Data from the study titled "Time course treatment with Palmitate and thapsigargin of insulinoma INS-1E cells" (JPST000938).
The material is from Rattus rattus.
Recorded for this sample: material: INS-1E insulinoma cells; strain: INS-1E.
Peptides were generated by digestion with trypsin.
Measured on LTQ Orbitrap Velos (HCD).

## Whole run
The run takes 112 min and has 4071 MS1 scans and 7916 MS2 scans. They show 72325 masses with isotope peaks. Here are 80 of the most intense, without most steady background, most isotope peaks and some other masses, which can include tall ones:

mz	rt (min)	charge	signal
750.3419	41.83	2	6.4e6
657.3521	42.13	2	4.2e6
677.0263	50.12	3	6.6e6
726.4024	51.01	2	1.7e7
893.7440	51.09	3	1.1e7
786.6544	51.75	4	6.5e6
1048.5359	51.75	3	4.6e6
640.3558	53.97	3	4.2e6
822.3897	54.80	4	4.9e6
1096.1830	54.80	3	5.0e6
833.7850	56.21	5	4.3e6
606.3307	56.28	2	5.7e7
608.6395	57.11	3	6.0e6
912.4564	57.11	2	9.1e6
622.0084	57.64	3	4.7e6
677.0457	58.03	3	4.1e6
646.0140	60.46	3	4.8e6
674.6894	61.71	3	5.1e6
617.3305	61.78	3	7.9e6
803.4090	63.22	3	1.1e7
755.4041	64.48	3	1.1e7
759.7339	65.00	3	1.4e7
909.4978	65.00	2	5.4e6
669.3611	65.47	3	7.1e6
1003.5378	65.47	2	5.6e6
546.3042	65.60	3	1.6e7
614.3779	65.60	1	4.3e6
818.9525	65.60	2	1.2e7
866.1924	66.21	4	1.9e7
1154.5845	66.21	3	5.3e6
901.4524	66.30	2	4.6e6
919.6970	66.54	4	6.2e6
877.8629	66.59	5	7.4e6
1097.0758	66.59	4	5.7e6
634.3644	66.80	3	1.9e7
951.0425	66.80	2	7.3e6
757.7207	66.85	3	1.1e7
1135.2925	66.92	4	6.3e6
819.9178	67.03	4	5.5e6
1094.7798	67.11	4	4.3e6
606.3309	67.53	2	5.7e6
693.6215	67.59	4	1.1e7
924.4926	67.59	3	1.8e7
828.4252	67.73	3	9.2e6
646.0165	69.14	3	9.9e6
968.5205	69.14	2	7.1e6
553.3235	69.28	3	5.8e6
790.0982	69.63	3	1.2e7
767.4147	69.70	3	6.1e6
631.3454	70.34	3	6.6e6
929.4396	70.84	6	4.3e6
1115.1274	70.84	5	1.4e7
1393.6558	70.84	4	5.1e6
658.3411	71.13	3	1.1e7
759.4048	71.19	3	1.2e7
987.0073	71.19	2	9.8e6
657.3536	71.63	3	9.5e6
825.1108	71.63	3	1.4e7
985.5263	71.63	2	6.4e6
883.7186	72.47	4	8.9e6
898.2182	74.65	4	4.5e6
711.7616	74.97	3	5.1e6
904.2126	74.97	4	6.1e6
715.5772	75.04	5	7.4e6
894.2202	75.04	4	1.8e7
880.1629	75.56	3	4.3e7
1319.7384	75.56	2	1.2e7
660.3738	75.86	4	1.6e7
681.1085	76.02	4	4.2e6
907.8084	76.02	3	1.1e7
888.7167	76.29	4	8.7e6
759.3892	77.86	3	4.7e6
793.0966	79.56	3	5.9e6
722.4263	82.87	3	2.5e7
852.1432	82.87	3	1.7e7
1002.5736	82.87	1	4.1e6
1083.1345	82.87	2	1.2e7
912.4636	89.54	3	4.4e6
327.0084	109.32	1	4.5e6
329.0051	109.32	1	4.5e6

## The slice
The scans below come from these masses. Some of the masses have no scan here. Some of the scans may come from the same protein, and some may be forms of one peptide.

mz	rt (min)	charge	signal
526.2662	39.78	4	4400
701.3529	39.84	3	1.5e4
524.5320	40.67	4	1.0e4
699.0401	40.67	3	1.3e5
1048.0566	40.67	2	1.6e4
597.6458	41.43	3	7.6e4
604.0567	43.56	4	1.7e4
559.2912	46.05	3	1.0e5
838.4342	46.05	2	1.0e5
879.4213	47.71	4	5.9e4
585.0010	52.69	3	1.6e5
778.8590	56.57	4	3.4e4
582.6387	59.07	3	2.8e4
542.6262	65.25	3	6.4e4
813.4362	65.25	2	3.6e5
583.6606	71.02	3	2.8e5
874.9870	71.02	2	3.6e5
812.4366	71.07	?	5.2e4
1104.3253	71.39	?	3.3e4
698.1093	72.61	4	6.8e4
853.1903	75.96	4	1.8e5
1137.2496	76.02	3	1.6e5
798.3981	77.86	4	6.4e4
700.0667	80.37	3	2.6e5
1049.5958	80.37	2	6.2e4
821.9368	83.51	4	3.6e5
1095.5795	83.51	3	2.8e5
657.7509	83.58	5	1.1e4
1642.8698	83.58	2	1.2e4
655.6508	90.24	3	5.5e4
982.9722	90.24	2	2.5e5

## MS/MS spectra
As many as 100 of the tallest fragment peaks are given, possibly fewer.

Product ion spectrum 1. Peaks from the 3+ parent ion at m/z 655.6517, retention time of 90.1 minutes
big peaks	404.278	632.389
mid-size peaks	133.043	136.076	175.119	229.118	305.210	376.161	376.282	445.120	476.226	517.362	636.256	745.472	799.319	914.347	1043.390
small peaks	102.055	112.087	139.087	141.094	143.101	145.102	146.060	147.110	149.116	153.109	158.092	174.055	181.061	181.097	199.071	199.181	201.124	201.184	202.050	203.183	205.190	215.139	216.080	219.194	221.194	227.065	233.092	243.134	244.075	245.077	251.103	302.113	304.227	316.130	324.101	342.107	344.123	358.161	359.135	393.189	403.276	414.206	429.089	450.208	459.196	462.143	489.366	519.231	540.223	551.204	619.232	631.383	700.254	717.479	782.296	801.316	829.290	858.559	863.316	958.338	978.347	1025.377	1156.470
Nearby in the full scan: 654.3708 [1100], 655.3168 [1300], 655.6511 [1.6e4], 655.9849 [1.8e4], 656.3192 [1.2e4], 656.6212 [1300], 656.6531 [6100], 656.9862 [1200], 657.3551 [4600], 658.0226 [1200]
Sequences that fit:
1. [iTRAQ8plex]-VLDILEDYC[Carbamidomethyl]M[Oxidation]W[Dioxidation]R (good)
From: SWI/SNF related, matrix associated, actin dependent regulator of chromatin, subfamily a, member 5 (Smarca5, A0A8I5ZQQ5, Rattus norvegicus)
Assignments: 632.39 b3, 404.28 b1, 136.08 immonium Y, 799.32 y5-CH4SO, 636.26 y4-CH4SO, 376.16 y2-NH3, 745.47 b4, 517.36 b2, 914.35 y6-CH4SO, 175.12 y1, 476.23 y3-CH4SO, 1043.39 y7-CH4SO, 305.21 whole tag, 376.28 a1, 133.04 immonium C(cam), 229.12 internal LD, 393.19 y2, 102.06 immonium E, 215.14 internal LE-CO, 700.25 y4, 158.09 y1-NH3, 717.48 a4, 243.13 internal LE, 201.12 internal LD-CO, 540.22 y3, 245.08 internal ED, 227.07 internal ED-H2O, 489.37 a2, 112.09 immonium R-NH3, 358.16 internal LED, 863.32 y5, 1156.47 y8-CH4SO, 324.10 internal YC[Carbamidomethyl], 978.35 y6, 858.56 b5

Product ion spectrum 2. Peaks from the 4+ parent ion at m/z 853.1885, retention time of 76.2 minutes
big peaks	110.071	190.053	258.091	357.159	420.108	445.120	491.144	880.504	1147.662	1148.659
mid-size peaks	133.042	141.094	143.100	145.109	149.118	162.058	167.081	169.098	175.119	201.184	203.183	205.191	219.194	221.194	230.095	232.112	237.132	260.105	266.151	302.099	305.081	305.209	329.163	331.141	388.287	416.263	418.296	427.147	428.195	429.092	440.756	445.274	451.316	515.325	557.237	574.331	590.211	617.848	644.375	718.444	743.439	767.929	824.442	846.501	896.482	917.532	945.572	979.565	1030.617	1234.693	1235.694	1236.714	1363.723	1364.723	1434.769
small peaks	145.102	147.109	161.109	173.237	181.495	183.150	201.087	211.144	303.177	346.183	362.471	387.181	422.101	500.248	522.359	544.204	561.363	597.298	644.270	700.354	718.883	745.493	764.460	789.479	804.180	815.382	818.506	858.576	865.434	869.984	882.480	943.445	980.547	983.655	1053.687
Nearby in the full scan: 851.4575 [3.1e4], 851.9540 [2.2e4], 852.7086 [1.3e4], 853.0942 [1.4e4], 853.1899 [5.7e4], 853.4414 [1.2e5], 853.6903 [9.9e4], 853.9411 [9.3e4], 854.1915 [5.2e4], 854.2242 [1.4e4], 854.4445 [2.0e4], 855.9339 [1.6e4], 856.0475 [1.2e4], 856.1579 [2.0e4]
Sequences that fit:
1. [Acetyl]-M[Oxidation]DDAVGDLK[iTRAQ8plex]QALPC[Carbamidomethyl]VAESPAVHVEVLQR (firm)
From: Pachytene checkpoint protein 2 homolog (Trip13, Q5XHZ9, Rattus norvegicus)
Assignments: 190.05 b1, 491.14 b4, 420.11 b3, 1148.66 y10 isotope, 1147.66 y10, 880.50 y7, 357.16 internal PC[Carbamidomethyl]V, 110.07 immonium H, 743.44 y6, 1235.69 y11 isotope, 1234.69 y11, 302.10 internal DDA, 644.38 y5, 175.12 y1, 428.20 internal PC[Carbamidomethyl]VA, 574.33 y10^2+, 718.44 internal GDLK[iTRAQ8plex], 515.33 y4, 1434.77 y13, 979.57 y8, 617.85 y11^2+, 305.21 whole tag, 590.21 b5, 440.76 y7^2+, 331.14 internal C[Carbamidomethyl]VA, 416.26 y3, 427.15 b4-CH4SO, 557.24 internal PC[Carbamidomethyl]VAE, 1236.71 y11 2nd isotope, 305.08 b2, 133.04 immonium C(cam), 1363.72 y12, 162.06 a1, 303.18 y2, 644.27 internal PC[Carbamidomethyl]VAES, 745.49 internal LK[iTRAQ8plex]QA, 387.18 internal VAES, 789.48 internal DLK[iTRAQ8plex]Q

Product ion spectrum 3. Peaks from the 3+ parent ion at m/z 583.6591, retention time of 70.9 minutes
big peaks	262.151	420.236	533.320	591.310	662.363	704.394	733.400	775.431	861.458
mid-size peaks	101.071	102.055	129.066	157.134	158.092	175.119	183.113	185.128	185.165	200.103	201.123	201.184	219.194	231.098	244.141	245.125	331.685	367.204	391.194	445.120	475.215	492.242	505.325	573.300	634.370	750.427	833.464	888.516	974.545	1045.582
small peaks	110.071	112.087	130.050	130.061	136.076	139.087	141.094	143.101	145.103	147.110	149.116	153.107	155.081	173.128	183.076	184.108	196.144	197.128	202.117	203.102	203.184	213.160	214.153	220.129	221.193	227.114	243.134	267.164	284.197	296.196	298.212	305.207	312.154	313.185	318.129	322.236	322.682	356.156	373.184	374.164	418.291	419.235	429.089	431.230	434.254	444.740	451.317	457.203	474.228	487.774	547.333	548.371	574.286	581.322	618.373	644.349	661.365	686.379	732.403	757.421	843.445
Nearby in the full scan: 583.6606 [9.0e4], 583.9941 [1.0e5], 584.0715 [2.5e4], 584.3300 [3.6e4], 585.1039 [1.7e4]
Sequences that fit:
1. [iTRAQ8plex]-DLEAQIAIVTESR (firm)
From: CDP-diacylglycerol--glycerol-3-phosphate 3-phosphatidyltransferase (Pgs1, A6HL41, Rattus norvegicus)
Assignments: 662.36 b3, 420.24 b1, 861.46 b5, 533.32 b2, 262.15 y2, 733.40 b4, 591.31 y5, 775.43 y7, 704.39 y6, 492.24 y4, 175.12 y1, 157.13 internal IA-CO, 102.06 immonium E, 185.13 internal IA, 200.10 internal AQ, 245.13 y2-NH3, 101.07 immonium Q, 158.09 y1-NH3, 634.37 a3, 1045.58 b7, 888.52 y8, 244.14 y2-H2O, 505.33 a2, 475.22 y4-NH3, 391.19 y3, 833.46 a5, 231.10 internal TE, 185.17 internal IV-CO, 201.12 internal VT, 183.11 internal VT-H2O, 974.55 b6, 573.30 y5-H2O, 474.23 y4-H2O, 203.10 internal TE-CO, 305.21 whole tag, 757.42 y7-H2O, 213.16 internal IV, 686.38 y6-H2O, 112.09 immonium R-NH3, 243.13 internal LE, 574.29 y5-NH3, 284.20 internal AIV, 843.45 b5-H2O, 374.16 y3-NH3, 313.19 internal AQI, 318.13 internal TES, 373.18 y3-H2O, 173.13 internal VT-CO, 298.21 internal IAI

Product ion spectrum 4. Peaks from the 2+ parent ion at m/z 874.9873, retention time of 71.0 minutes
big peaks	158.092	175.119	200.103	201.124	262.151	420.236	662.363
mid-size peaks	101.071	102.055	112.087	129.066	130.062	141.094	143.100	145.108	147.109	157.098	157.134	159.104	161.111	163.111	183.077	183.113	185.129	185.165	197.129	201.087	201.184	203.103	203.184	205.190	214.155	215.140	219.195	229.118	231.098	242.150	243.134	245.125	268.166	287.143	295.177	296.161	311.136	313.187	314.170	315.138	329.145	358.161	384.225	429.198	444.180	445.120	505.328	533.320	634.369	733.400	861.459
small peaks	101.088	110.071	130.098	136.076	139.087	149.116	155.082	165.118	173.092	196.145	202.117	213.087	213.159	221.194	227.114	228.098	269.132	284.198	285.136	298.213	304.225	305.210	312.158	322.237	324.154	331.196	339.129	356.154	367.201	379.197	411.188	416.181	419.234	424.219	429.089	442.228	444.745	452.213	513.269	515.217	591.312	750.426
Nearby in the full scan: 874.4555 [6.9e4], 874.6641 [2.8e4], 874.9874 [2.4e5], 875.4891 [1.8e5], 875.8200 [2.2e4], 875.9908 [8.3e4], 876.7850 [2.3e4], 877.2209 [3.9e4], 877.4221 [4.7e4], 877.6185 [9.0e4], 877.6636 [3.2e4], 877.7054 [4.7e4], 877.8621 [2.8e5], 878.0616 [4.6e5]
Same neutral mass as scan 3, at another charge and at about the same time. Recurring here: scan 3's b1, b2, b3, b4, b5, y1, y2 and y5.
Sequences that fit:
1. [iTRAQ8plex]-DLEAQIAIVTESR (firm)
From: CDP-diacylglycerol--glycerol-3-phosphate 3-phosphatidyltransferase (Pgs1, A6HL41, Rattus norvegicus)
Assignments: 420.24 b1, 262.15 y2, 175.12 y1, 662.36 b3, 158.09 y1-NH3, 313.19 internal AQI, 245.13 y2-NH3, 533.32 b2, 311.14 internal EAQ-H2O, 861.46 b5, 101.07 immonium Q, 329.15 internal EAQ, 733.40 b4, 296.16 internal LEA-H2O, 112.09 immonium R-NH3, 634.37 a3, 102.06 immonium E, 505.33 a2, 314.17 internal LEA, 384.23 internal AQIA, 442.23 internal LEAQ, 591.31 y5, 298.21 internal IAI, 305.21 whole tag, 284.20 internal AIV

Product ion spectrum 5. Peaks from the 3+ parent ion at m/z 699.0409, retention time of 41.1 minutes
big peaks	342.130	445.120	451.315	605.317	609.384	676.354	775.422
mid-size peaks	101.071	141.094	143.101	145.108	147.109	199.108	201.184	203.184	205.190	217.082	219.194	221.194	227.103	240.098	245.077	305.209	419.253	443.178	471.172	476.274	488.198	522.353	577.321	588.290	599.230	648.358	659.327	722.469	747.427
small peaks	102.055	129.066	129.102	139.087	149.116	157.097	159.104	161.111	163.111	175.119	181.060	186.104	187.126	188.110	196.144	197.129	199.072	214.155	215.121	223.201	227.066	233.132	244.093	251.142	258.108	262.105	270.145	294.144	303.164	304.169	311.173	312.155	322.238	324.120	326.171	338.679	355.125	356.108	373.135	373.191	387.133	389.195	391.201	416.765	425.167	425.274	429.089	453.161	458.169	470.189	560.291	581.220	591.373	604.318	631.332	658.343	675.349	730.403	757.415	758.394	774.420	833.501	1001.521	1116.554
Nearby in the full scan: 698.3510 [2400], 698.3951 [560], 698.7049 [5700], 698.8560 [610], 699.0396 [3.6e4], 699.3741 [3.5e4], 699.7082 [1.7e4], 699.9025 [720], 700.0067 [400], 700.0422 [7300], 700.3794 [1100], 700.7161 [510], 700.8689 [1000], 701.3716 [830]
Sequences that fit:
1. [iTRAQ8plex]-NGEAVPEDEQISAK[iTRAQ8plex] (firm)
From: Kinesin heavy chain isoform 5C (Kif5c, P56536, Rattus norvegicus)
Assignments: 676.35 b4, 605.32 b3, 775.42 b5, 342.13 internal PED, 609.38 y3, 451.32 y1, 227.10 internal PE, 419.25 b1, 471.17 internal PEDE, 747.43 a5, 199.11 internal PE-CO, 648.36 a4, 522.35 y2, 599.23 internal PEDEQ, 245.08 internal ED, 476.27 b2, 577.32 a3, 722.47 y4, 101.07 immonium Q, 659.33 b4-NH3, 305.21 whole tag, 240.10 internal EQ-H2O, 217.08 internal ED-CO, 588.29 b3-NH3, 373.14 internal DEQ, 258.11 internal EQ, 758.39 b5-NH3, 102.06 immonium E, 227.07 internal ED-H2O, 197.13 internal VP, 355.13 internal DEQ-H2O, 658.34 b4-H2O, 1116.55 b8, 1001.52 b7, 757.42 b5-H2O, 591.37 y3-H2O, 324.12 internal PED-H2O, 833.50 y5-NH3, 326.17 internal VPE, 416.77 y5-H2O^2+

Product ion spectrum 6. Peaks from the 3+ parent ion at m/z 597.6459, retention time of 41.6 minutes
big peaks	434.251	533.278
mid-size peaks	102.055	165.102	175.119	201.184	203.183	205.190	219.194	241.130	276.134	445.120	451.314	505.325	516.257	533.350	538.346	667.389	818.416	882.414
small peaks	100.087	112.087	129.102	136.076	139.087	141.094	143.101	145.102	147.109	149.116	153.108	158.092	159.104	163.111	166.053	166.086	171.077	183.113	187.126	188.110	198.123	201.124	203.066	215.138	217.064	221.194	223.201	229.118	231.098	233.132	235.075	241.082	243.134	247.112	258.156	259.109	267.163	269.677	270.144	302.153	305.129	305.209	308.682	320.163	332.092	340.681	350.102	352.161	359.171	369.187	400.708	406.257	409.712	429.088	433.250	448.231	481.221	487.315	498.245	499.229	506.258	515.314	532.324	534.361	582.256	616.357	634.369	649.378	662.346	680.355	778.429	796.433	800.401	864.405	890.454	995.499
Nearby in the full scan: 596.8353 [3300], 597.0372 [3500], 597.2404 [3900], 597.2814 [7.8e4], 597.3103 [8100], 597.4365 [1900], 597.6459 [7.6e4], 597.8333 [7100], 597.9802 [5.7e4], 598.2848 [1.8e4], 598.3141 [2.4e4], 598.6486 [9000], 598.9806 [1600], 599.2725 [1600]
Sequences that fit:
1. [iTRAQ8plex]-EVM[Oxidation]SDLEESK[iTRAQ8plex] (firm)
From: AMP deaminase 2 (Ampd2, Q02356, Rattus norvegicus)
Assignments: 434.25 b1, 882.41 b5, 818.42 b5-CH4SO, 538.35 y2, 451.31 y1, 102.06 immonium E, 667.39 y3, 505.33 a2, 680.36 b3, 616.36 b3-CH4SO, 305.21 whole tag, 649.38 y3-H2O, 662.35 b3-H2O, 515.31 b2-H2O, 350.10 internal M[Oxidation]SD, 796.43 y4, 406.26 a1, 778.43 y4-H2O, 864.41 b5-H2O, 332.09 internal M[Oxidation]SD-H2O, 269.68 y2^2+, 995.50 b6

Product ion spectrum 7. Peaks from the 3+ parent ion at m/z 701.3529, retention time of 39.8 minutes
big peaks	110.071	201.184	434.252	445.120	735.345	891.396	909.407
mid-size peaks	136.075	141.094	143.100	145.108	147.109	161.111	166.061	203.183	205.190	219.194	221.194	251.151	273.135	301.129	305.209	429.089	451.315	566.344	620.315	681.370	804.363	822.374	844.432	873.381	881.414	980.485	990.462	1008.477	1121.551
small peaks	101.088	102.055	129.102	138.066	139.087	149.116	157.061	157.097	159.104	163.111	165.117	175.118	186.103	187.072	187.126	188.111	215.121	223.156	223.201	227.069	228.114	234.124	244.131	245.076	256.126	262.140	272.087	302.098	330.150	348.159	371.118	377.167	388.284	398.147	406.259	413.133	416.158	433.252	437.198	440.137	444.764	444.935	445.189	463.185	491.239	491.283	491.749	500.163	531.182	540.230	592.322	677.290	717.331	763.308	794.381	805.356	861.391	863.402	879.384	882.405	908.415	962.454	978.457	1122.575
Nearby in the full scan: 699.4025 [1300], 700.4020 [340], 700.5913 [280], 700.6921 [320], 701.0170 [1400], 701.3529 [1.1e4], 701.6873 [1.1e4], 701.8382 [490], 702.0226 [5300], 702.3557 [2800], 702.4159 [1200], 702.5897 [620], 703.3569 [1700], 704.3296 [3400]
Sequences that fit:
1. [iTRAQ8plex]-EGEDSSVIHYDDK[iTRAQ8plex] (firm)
From: Chromodomain-helicase-DNA-binding protein 4 (Chd4, E9PU01, Rattus norvegicus)
Assignments: 110.07 immonium H, 891.40 b6-H2O, 434.25 b1, 735.35 b4, 909.41 b6, 451.32 y1, 1008.48 b7, 273.14 internal HY-CO, 620.32 b3, 301.13 internal HY, 844.43 y4, 990.46 b7-H2O, 566.34 y2, 681.37 y3, 822.37 b5, 980.49 a7, 881.41 a6, 804.36 b5-H2O, 1121.55 b8, 251.15 internal IH, 305.21 whole tag, 136.08 immonium Y, 531.18 internal HYDD, 187.07 internal GE, 302.10 internal GED, 794.38 a5, 882.41 a6 isotope, 592.32 a3, 416.16 internal HYD, 102.06 immonium E, 805.36 b5-H2O isotope, 227.07 internal ED-H2O, 406.26 a1, 717.33 b4-H2O, 245.08 internal ED, 223.16 internal IH-CO

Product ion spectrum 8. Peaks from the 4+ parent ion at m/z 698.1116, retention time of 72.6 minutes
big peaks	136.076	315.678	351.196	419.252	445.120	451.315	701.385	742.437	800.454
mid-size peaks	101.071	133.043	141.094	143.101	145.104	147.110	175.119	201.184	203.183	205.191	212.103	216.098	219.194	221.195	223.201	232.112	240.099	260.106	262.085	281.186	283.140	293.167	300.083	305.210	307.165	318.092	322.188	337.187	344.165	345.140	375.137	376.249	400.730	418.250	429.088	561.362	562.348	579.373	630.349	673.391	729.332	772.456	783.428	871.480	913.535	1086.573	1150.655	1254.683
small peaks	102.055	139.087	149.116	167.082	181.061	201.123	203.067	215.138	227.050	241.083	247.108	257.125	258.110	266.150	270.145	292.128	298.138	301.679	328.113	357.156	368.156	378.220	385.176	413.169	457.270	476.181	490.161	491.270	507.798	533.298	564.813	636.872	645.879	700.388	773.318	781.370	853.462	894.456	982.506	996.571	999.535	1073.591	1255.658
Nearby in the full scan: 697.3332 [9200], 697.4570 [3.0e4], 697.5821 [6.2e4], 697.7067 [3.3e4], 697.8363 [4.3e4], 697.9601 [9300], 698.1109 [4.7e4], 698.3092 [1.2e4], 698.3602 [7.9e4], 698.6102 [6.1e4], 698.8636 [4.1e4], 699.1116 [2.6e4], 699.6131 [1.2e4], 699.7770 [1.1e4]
Sequences that fit:
1. [iTRAQ8plex]-NPNAVLTC[Carbamidomethyl]VDDSLSQEYQK[iTRAQ8plex] (firm)
From: IQ motif containing GTPase activating protein 2 (Iqgap2, A0A8I6AM38, Rattus norvegicus)
Assignments: 419.25 b1, 701.39 b4, 451.32 y1, 800.45 b5, 136.08 immonium Y, 742.44 y3, 562.35 y2-NH3, 630.35 b3, 579.37 y2, 212.10 internal PN, 913.54 b6, 871.48 y4, 101.07 immonium Q, 262.09 internal TC[Carbamidomethyl], 1086.57 y6, 232.11 internal C[Carbamidomethyl]V-CO, 216.10 internal SQ, 305.21 whole tag, 673.39 a4, 133.04 immonium C(cam), 300.08 internal DDS-H2O, 561.36 y2-H2O, 283.14 internal PNA, 375.14 internal C[Carbamidomethyl]VD, 318.09 internal DDS, 240.10 internal QE-H2O, 345.14 internal SQE, 783.43 b5-NH3, 772.46 a5, 260.11 internal C[Carbamidomethyl]V, 982.51 y5-NH3, 490.16 internal C[Carbamidomethyl]VDD, 215.14 internal LT, 102.06 immonium E, 258.11 internal QE, 292.13 internal YQ, 476.18 internal TC[Carbamidomethyl]VD, 201.12 internal SL, 996.57 b7-H2O, 999.54 y5, 203.07 internal DS, 853.46 y4-H2O, 491.27 y5-H2O^2+

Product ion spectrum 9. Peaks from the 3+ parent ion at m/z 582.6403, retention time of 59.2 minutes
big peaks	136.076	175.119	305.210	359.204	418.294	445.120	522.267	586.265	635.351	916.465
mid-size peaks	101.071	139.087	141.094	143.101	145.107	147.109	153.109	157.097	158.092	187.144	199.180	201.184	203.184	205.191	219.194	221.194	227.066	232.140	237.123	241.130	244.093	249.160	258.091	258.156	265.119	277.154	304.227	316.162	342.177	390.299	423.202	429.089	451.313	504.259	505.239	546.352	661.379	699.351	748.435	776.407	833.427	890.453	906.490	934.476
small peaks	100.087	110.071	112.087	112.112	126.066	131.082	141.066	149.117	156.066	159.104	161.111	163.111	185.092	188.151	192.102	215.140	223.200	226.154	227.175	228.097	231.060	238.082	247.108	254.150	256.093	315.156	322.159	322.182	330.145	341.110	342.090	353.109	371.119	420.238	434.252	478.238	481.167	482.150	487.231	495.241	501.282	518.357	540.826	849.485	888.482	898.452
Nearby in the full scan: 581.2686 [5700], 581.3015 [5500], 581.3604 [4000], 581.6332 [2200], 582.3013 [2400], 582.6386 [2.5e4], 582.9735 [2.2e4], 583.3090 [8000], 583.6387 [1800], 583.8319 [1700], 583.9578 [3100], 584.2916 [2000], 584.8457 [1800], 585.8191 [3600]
Sequences that fit:
1. [iTRAQ8plex]-IQDDGTLLYTM[Oxidation]R (firm)
From: Gamma-aminobutyric acid receptor subunit alpha-2 (Gabra2, P23576, Rattus norvegicus)
Assignments: 522.27 y4-CH4SO, 418.29 b1, 635.35 y5-CH4SO, 175.12 y1, 136.08 immonium Y, 359.20 y3-CH4SO, 916.47 b6-H2O, 586.27 y4, 305.21 whole tag, 748.44 y6-CH4SO, 546.35 b2, 423.20 y3, 661.38 b3, 833.43 b5, 776.41 b4, 390.30 a1, 101.07 immonium Q, 158.09 y1-NH3, 699.35 y5, 906.49 a6, 934.48 b6, 258.16 y2-CH4SO, 518.36 a2, 322.16 y2, 849.49 y7-CH4SO, 112.09 immonium R-NH3

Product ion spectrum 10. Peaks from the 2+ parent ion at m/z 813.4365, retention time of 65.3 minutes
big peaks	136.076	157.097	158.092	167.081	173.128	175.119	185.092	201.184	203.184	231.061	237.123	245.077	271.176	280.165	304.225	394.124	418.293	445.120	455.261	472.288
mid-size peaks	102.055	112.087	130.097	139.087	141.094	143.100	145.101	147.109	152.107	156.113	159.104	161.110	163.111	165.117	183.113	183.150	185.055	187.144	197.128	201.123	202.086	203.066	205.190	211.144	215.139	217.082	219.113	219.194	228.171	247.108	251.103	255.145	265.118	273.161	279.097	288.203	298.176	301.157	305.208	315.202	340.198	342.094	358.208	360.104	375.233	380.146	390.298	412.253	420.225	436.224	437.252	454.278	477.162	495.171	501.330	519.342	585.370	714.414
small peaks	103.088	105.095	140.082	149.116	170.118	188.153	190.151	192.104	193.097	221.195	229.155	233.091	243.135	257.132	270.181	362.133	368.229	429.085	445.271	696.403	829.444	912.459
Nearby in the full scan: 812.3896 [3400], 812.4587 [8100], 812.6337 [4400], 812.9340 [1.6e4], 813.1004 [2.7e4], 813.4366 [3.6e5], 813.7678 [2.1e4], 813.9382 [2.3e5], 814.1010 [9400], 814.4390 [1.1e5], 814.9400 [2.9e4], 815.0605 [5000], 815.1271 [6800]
Sequences that fit:
1. [iTRAQ8plex]-LTYDDEIPSLR (firm)
From: DIS3 homolog, exosome endoribonuclease and 3'-5' exoribonuclease (Dis3, F7EPZ4, Rattus norvegicus)
Assignments: 175.12 y1, 136.08 immonium Y, 455.26 y4-NH3, 158.09 y1-NH3, 472.29 y4, 394.12 internal YDD, 271.18 y2-NH3, 418.29 b1, 280.17 internal IPS-H2O, 585.37 y5, 358.21 y3-NH3, 298.18 internal IPS, 360.10 internal DDE, 714.41 y6, 288.20 y2, 112.09 immonium R-NH3, 495.17 internal TYDD, 380.15 internal TYD, 501.33 b2-H2O, 102.06 immonium E, 390.30 a1, 305.21 whole tag, 342.09 internal DDE-H2O, 375.23 y3, 454.28 y4-H2O, 519.34 b2, 829.44 y7, 912.46 b5, 696.40 y6-H2O, 362.13 internal TYD-H2O

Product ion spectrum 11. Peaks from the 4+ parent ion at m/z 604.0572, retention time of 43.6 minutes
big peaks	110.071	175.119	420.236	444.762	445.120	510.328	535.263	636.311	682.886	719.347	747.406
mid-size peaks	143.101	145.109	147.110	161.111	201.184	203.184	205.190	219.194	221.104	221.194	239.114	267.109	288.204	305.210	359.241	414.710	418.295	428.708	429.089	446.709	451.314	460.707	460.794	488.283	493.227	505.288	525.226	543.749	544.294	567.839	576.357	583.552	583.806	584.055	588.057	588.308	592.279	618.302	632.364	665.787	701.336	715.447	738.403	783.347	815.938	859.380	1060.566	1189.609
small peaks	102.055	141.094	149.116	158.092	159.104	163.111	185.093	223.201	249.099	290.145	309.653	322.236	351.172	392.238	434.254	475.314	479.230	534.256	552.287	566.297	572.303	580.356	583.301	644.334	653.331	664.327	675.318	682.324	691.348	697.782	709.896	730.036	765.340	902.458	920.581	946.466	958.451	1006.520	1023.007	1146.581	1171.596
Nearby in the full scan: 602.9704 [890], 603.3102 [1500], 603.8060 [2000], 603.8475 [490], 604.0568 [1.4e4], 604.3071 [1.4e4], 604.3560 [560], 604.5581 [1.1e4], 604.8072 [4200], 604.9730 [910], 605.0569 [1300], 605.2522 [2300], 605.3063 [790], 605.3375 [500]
Sequences that fit:
1. [iTRAQ8plex]-DDTM[Oxidation]HETEDVK[iTRAQ8plex]EAIR (firm)
From: Cytochrome b-c1 complex subunit 7 (Uqcrb, K3W4V0, Rattus norvegicus)
Assignments: 110.07 immonium H, 535.26 b2, 682.89 y9^2+, 719.35 b4-CH4SO, 747.41 y10^2+, 175.12 y1, 420.24 b1, 510.33 y6^2+, 636.31 b3, 588.31 precursor-CH4SO^4+ isotope, 783.35 b4, 588.06 precursor-CH4SO^4+, 544.29 y11^3+, 618.30 b3-H2O, 359.24 y3, 738.40 y10-H2O^2+, 815.94 y11^2+, 267.11 internal HE, 632.36 y8^2+, 488.28 y4, 567.84 y7^2+, 460.71 b5^2+, 460.79 y5^2+, 305.21 whole tag, 525.23 b6^2+, 239.11 internal HE-CO, 288.20 y2, 158.09 y1-NH3, 392.24 a1, 102.06 immonium E, 249.10 internal HE-H2O, 765.34 b4-H2O, 920.58 y5, 697.78 b9^2+

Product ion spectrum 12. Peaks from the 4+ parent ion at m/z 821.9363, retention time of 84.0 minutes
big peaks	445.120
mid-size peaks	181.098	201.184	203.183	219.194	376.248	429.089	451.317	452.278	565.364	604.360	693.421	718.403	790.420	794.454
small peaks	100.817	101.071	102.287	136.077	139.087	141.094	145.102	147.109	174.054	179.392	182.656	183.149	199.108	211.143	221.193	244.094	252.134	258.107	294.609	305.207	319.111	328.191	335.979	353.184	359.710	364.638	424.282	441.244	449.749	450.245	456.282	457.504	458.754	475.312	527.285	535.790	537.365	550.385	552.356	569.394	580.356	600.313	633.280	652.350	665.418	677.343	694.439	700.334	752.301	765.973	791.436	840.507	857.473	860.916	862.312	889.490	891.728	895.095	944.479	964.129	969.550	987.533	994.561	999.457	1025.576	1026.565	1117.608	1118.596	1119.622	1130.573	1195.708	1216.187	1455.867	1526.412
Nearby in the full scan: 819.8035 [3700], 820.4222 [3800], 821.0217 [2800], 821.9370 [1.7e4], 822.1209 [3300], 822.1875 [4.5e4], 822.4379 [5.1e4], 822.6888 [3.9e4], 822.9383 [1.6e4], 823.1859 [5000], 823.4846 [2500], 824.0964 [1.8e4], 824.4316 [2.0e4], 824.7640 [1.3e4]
Sequences that fit:
1. [iTRAQ8plex]-AVENPTATEIQDVC[Carbamidomethyl]SAVGLNAFLEK[iTRAQ8plex] (firm)
From: Signal recognition particle 19 kDa protein (Srp19, A0A8I6AFH8, Rattus norvegicus)
Assignments: 718.40 b4, 693.42 y3, 451.32 y1, 376.25 b1, 604.36 b3, 580.36 y2, 840.51 y4, 305.21 whole tag, 1025.58 y6, 1195.71 y8, 987.53 b7, 475.31 b2, 319.11 internal C[Carbamidomethyl]SA, 1026.57 y6 isotope, 101.07 immonium Q, 456.28 y5^2+, 969.55 b7-H2O

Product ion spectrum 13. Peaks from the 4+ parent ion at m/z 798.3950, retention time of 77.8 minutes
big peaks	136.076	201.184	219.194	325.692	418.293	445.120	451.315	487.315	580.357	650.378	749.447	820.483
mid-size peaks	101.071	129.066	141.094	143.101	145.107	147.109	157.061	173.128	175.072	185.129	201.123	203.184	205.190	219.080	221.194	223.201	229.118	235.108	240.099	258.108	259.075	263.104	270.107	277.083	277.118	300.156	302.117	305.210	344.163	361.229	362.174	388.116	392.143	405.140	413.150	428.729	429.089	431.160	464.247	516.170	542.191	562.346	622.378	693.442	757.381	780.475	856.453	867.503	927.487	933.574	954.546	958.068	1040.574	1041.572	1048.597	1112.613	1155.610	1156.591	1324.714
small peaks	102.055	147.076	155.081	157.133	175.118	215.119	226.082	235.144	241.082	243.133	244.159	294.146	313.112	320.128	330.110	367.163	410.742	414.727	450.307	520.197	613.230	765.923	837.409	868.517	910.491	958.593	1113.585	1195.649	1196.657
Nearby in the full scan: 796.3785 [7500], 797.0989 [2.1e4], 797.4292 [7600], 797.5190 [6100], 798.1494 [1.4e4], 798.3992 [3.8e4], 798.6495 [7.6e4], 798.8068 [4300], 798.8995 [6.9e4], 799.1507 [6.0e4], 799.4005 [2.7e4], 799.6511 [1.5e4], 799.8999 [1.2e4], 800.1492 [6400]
Sequences that fit: unknown

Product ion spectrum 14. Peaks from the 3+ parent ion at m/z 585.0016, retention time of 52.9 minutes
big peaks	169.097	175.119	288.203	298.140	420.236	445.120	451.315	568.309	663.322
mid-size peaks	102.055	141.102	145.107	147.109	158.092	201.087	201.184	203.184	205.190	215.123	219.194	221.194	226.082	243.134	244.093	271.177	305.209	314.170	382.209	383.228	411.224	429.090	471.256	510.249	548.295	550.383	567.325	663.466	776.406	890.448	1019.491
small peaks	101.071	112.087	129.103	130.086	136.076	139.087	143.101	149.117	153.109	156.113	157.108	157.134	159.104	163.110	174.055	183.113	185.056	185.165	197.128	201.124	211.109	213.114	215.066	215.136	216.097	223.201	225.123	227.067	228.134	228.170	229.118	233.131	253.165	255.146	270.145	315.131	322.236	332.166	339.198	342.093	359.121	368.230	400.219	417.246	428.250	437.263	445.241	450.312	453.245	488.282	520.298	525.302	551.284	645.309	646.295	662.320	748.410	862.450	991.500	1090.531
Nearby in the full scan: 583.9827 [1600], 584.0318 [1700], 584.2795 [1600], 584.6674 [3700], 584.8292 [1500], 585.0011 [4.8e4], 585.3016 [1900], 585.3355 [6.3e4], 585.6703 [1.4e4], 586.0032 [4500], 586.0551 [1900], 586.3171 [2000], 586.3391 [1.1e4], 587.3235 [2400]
Sequences that fit:
1. [iTRAQ8plex]-DQDLNEALVK[iTRAQ8plex] (firm)
From: Myosin phosphatase Rho interacting protein (Mprip, A0A0G2JUR5, Rattus norvegicus)
Assignments: 663.32 b3, 451.32 y1, 420.24 b1, 550.38 y2, 890.45 b5, 776.41 b4, 102.06 immonium E, 548.30 b2, 1019.49 b6, 663.47 y3, 305.21 whole tag, 314.17 internal EAL, 1090.53 b7, 646.30 b3-NH3, 748.41 a4, 315.13 internal NEA, 991.50 a6, 645.31 b3-H2O, 520.30 a2, 862.45 a5, 101.07 immonium Q

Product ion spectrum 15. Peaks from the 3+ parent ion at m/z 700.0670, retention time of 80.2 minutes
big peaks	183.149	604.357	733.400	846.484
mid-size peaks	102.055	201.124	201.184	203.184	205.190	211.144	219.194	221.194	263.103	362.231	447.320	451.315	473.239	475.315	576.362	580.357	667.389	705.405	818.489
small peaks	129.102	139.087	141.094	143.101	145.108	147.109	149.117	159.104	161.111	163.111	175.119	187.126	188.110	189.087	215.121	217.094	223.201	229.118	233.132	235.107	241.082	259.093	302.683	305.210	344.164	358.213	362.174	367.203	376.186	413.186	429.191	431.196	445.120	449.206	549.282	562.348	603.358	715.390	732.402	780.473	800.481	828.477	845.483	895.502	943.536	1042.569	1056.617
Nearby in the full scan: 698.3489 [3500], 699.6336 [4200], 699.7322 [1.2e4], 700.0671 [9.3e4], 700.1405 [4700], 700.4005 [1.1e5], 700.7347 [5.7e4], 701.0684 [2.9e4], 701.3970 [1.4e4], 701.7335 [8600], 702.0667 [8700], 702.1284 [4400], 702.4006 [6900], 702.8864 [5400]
Sequences that fit:
1. [iTRAQ8plex]-GLEEIPIFDISEK[iTRAQ8plex] (firm)
From: Telomere-associated protein RIF1 (Rif1, A0A8I6AHX2, Rattus norvegicus)
Assignments: 733.40 b4, 183.15 internal IP-CO, 604.36 b3, 846.48 b5, 667.39 y3, 475.32 b2, 451.32 y1, 362.23 b1, 211.14 internal IP, 705.41 a4, 473.24 internal PIFD, 447.32 a2, 818.49 a5, 580.36 y2, 201.12 internal IS, 263.10 internal FD, 102.06 immonium E, 576.36 a3, 305.21 whole tag, 780.47 y4, 562.35 y2-H2O, 895.50 y5, 235.11 internal FD-CO, 358.21 internal PIF, 376.19 internal IFD, 943.54 b6, 1042.57 y6, 715.39 b4-H2O, 259.09 internal EE, 1056.62 b7, 828.48 b5-H2O, 241.08 internal EE-H2O, 229.12 internal DI

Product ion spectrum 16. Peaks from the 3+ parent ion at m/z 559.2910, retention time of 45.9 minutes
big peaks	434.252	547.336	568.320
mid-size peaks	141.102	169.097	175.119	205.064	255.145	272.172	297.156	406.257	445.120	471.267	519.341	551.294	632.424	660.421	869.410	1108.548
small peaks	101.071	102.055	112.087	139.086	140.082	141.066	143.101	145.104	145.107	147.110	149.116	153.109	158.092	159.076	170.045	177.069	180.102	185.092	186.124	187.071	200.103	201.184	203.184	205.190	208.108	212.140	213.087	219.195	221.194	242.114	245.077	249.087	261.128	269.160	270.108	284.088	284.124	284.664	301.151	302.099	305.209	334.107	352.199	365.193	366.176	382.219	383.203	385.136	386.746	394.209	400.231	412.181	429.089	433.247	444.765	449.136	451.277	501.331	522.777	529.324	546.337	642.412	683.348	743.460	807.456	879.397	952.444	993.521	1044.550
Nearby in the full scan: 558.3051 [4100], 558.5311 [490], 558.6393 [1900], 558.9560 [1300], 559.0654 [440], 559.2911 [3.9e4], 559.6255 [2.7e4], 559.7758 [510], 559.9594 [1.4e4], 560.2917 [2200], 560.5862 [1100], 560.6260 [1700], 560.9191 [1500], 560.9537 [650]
Sequences that fit:
1. [iTRAQ8plex]-ELIM[Oxidation]GEDPAQPR (firm)
From: Chromodomain helicase DNA binding protein 3 (Chd3, A0A8I6GIY0, Rattus norvegicus)
Assignments: 568.32 y5, 434.25 b1, 547.34 b2, 272.17 y2, 660.42 b3, 297.16 internal PAQ, 255.15 y2-NH3, 519.34 a2, 471.27 y4, 175.12 y1, 869.41 y8, 632.42 a3, 205.06 internal M[Oxidation]G, 141.10 internal PA-CO, 1108.55 b7, 169.10 internal PA, 551.29 y5-NH3, 406.26 a1, 683.35 y6, 400.23 y3, 284.66 y5^2+, 101.07 immonium Q, 952.44 y9-CH4SO, 187.07 internal GE, 102.06 immonium E, 158.09 y1-NH3, 529.32 b2-H2O, 305.21 whole tag, 334.11 internal M[Oxidation]GE, 449.14 internal M[Oxidation]GED, 383.20 y3-NH3, 177.07 internal M[Oxidation]G-CO, 159.08 internal GE-CO, 807.46 b4, 1044.55 b7-CH4SO, 185.09 internal DP-CO, 284.12 internal DPA, 213.09 internal DP, 302.10 internal GED, 743.46 b4-CH4SO, 412.18 internal DPAQ, 382.22 y3-H2O, 112.09 immonium R-NH3, 642.41 b3-H2O, 261.13 internal IM[Oxidation], 200.10 internal AQ, 993.52 b6, 394.21 internal PAQP, 245.08 internal ED, 284.09 internal GED-H2O

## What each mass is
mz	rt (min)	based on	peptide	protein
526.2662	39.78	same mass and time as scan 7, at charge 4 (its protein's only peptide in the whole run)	[iTRAQ8plex]-EGEDSSVIHYDDK[iTRAQ8plex]	Chd4 (rests on one peptide)
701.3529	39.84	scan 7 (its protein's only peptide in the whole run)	[iTRAQ8plex]-EGEDSSVIHYDDK[iTRAQ8plex]	Chd4 (rests on one peptide)
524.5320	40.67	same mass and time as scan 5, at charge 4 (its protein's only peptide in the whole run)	[iTRAQ8plex]-NGEAVPEDEQISAK[iTRAQ8plex]	Kif5c (rests on one peptide)
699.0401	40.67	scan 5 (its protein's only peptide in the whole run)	[iTRAQ8plex]-NGEAVPEDEQISAK[iTRAQ8plex]	Kif5c (rests on one peptide)
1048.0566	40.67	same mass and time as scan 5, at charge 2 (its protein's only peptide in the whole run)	[iTRAQ8plex]-NGEAVPEDEQISAK[iTRAQ8plex]	Kif5c (rests on one peptide)
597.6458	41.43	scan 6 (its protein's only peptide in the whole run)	[iTRAQ8plex]-EVM[Oxidation]SDLEESK[iTRAQ8plex]	Ampd2 (rests on one peptide)
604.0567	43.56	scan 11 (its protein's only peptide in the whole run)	[iTRAQ8plex]-DDTM[Oxidation]HETEDVK[iTRAQ8plex]EAIR	Uqcrb (rests on one peptide)
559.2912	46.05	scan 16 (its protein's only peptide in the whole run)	[iTRAQ8plex]-ELIM[Oxidation]GEDPAQPR	Chd3 (rests on one peptide)
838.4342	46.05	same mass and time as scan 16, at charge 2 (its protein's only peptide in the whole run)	[iTRAQ8plex]-ELIM[Oxidation]GEDPAQPR	Chd3 (rests on one peptide)
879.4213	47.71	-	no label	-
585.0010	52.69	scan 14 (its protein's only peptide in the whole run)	[iTRAQ8plex]-DQDLNEALVK[iTRAQ8plex]	Mprip (rests on one peptide)
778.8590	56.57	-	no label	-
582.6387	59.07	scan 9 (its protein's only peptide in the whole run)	[iTRAQ8plex]-IQDDGTLLYTM[Oxidation]R	Gabra2 (rests on one peptide)
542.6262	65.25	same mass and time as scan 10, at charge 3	[iTRAQ8plex]-LTYDDEIPSLR	Dis3
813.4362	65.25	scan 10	[iTRAQ8plex]-LTYDDEIPSLR	Dis3
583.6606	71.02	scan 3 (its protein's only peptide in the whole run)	[iTRAQ8plex]-DLEAQIAIVTESR	Pgs1 (rests on one peptide)
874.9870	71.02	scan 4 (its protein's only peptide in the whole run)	[iTRAQ8plex]-DLEAQIAIVTESR	Pgs1 (rests on one peptide)
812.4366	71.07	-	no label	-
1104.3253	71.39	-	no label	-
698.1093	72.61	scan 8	[iTRAQ8plex]-NPNAVLTC[Carbamidomethyl]VDDSLSQEYQK[iTRAQ8plex]	Iqgap2
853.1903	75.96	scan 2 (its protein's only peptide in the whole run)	[Acetyl]-M[Oxidation]DDAVGDLK[iTRAQ8plex]QALPC[Carbamidomethyl]VAESPAVHVEVLQR	Trip13 (rests on one peptide)
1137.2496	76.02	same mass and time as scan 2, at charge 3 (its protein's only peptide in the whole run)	[Acetyl]-M[Oxidation]DDAVGDLK[iTRAQ8plex]QALPC[Carbamidomethyl]VAESPAVHVEVLQR	Trip13 (rests on one peptide)
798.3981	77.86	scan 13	no label	-
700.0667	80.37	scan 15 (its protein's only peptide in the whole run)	[iTRAQ8plex]-GLEEIPIFDISEK[iTRAQ8plex]	Rif1 (rests on one peptide)
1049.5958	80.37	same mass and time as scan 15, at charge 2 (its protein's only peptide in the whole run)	[iTRAQ8plex]-GLEEIPIFDISEK[iTRAQ8plex]	Rif1 (rests on one peptide)
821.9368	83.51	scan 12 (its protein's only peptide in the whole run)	[iTRAQ8plex]-AVENPTATEIQDVC[Carbamidomethyl]SAVGLNAFLEK[iTRAQ8plex]	Srp19 (rests on one peptide)
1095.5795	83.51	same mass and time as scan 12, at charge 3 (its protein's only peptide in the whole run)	[iTRAQ8plex]-AVENPTATEIQDVC[Carbamidomethyl]SAVGLNAFLEK[iTRAQ8plex]	Srp19 (rests on one peptide)
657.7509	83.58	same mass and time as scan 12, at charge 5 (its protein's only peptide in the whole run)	[iTRAQ8plex]-AVENPTATEIQDVC[Carbamidomethyl]SAVGLNAFLEK[iTRAQ8plex]	Srp19 (rests on one peptide)
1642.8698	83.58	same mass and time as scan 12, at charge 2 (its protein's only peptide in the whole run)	[iTRAQ8plex]-AVENPTATEIQDVC[Carbamidomethyl]SAVGLNAFLEK[iTRAQ8plex]	Srp19 (rests on one peptide)
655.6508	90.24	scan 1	[iTRAQ8plex]-VLDILEDYC[Carbamidomethyl]M[Oxidation]W[Dioxidation]R	Smarca5
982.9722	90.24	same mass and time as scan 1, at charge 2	[iTRAQ8plex]-VLDILEDYC[Carbamidomethyl]M[Oxidation]W[Dioxidation]R	Smarca5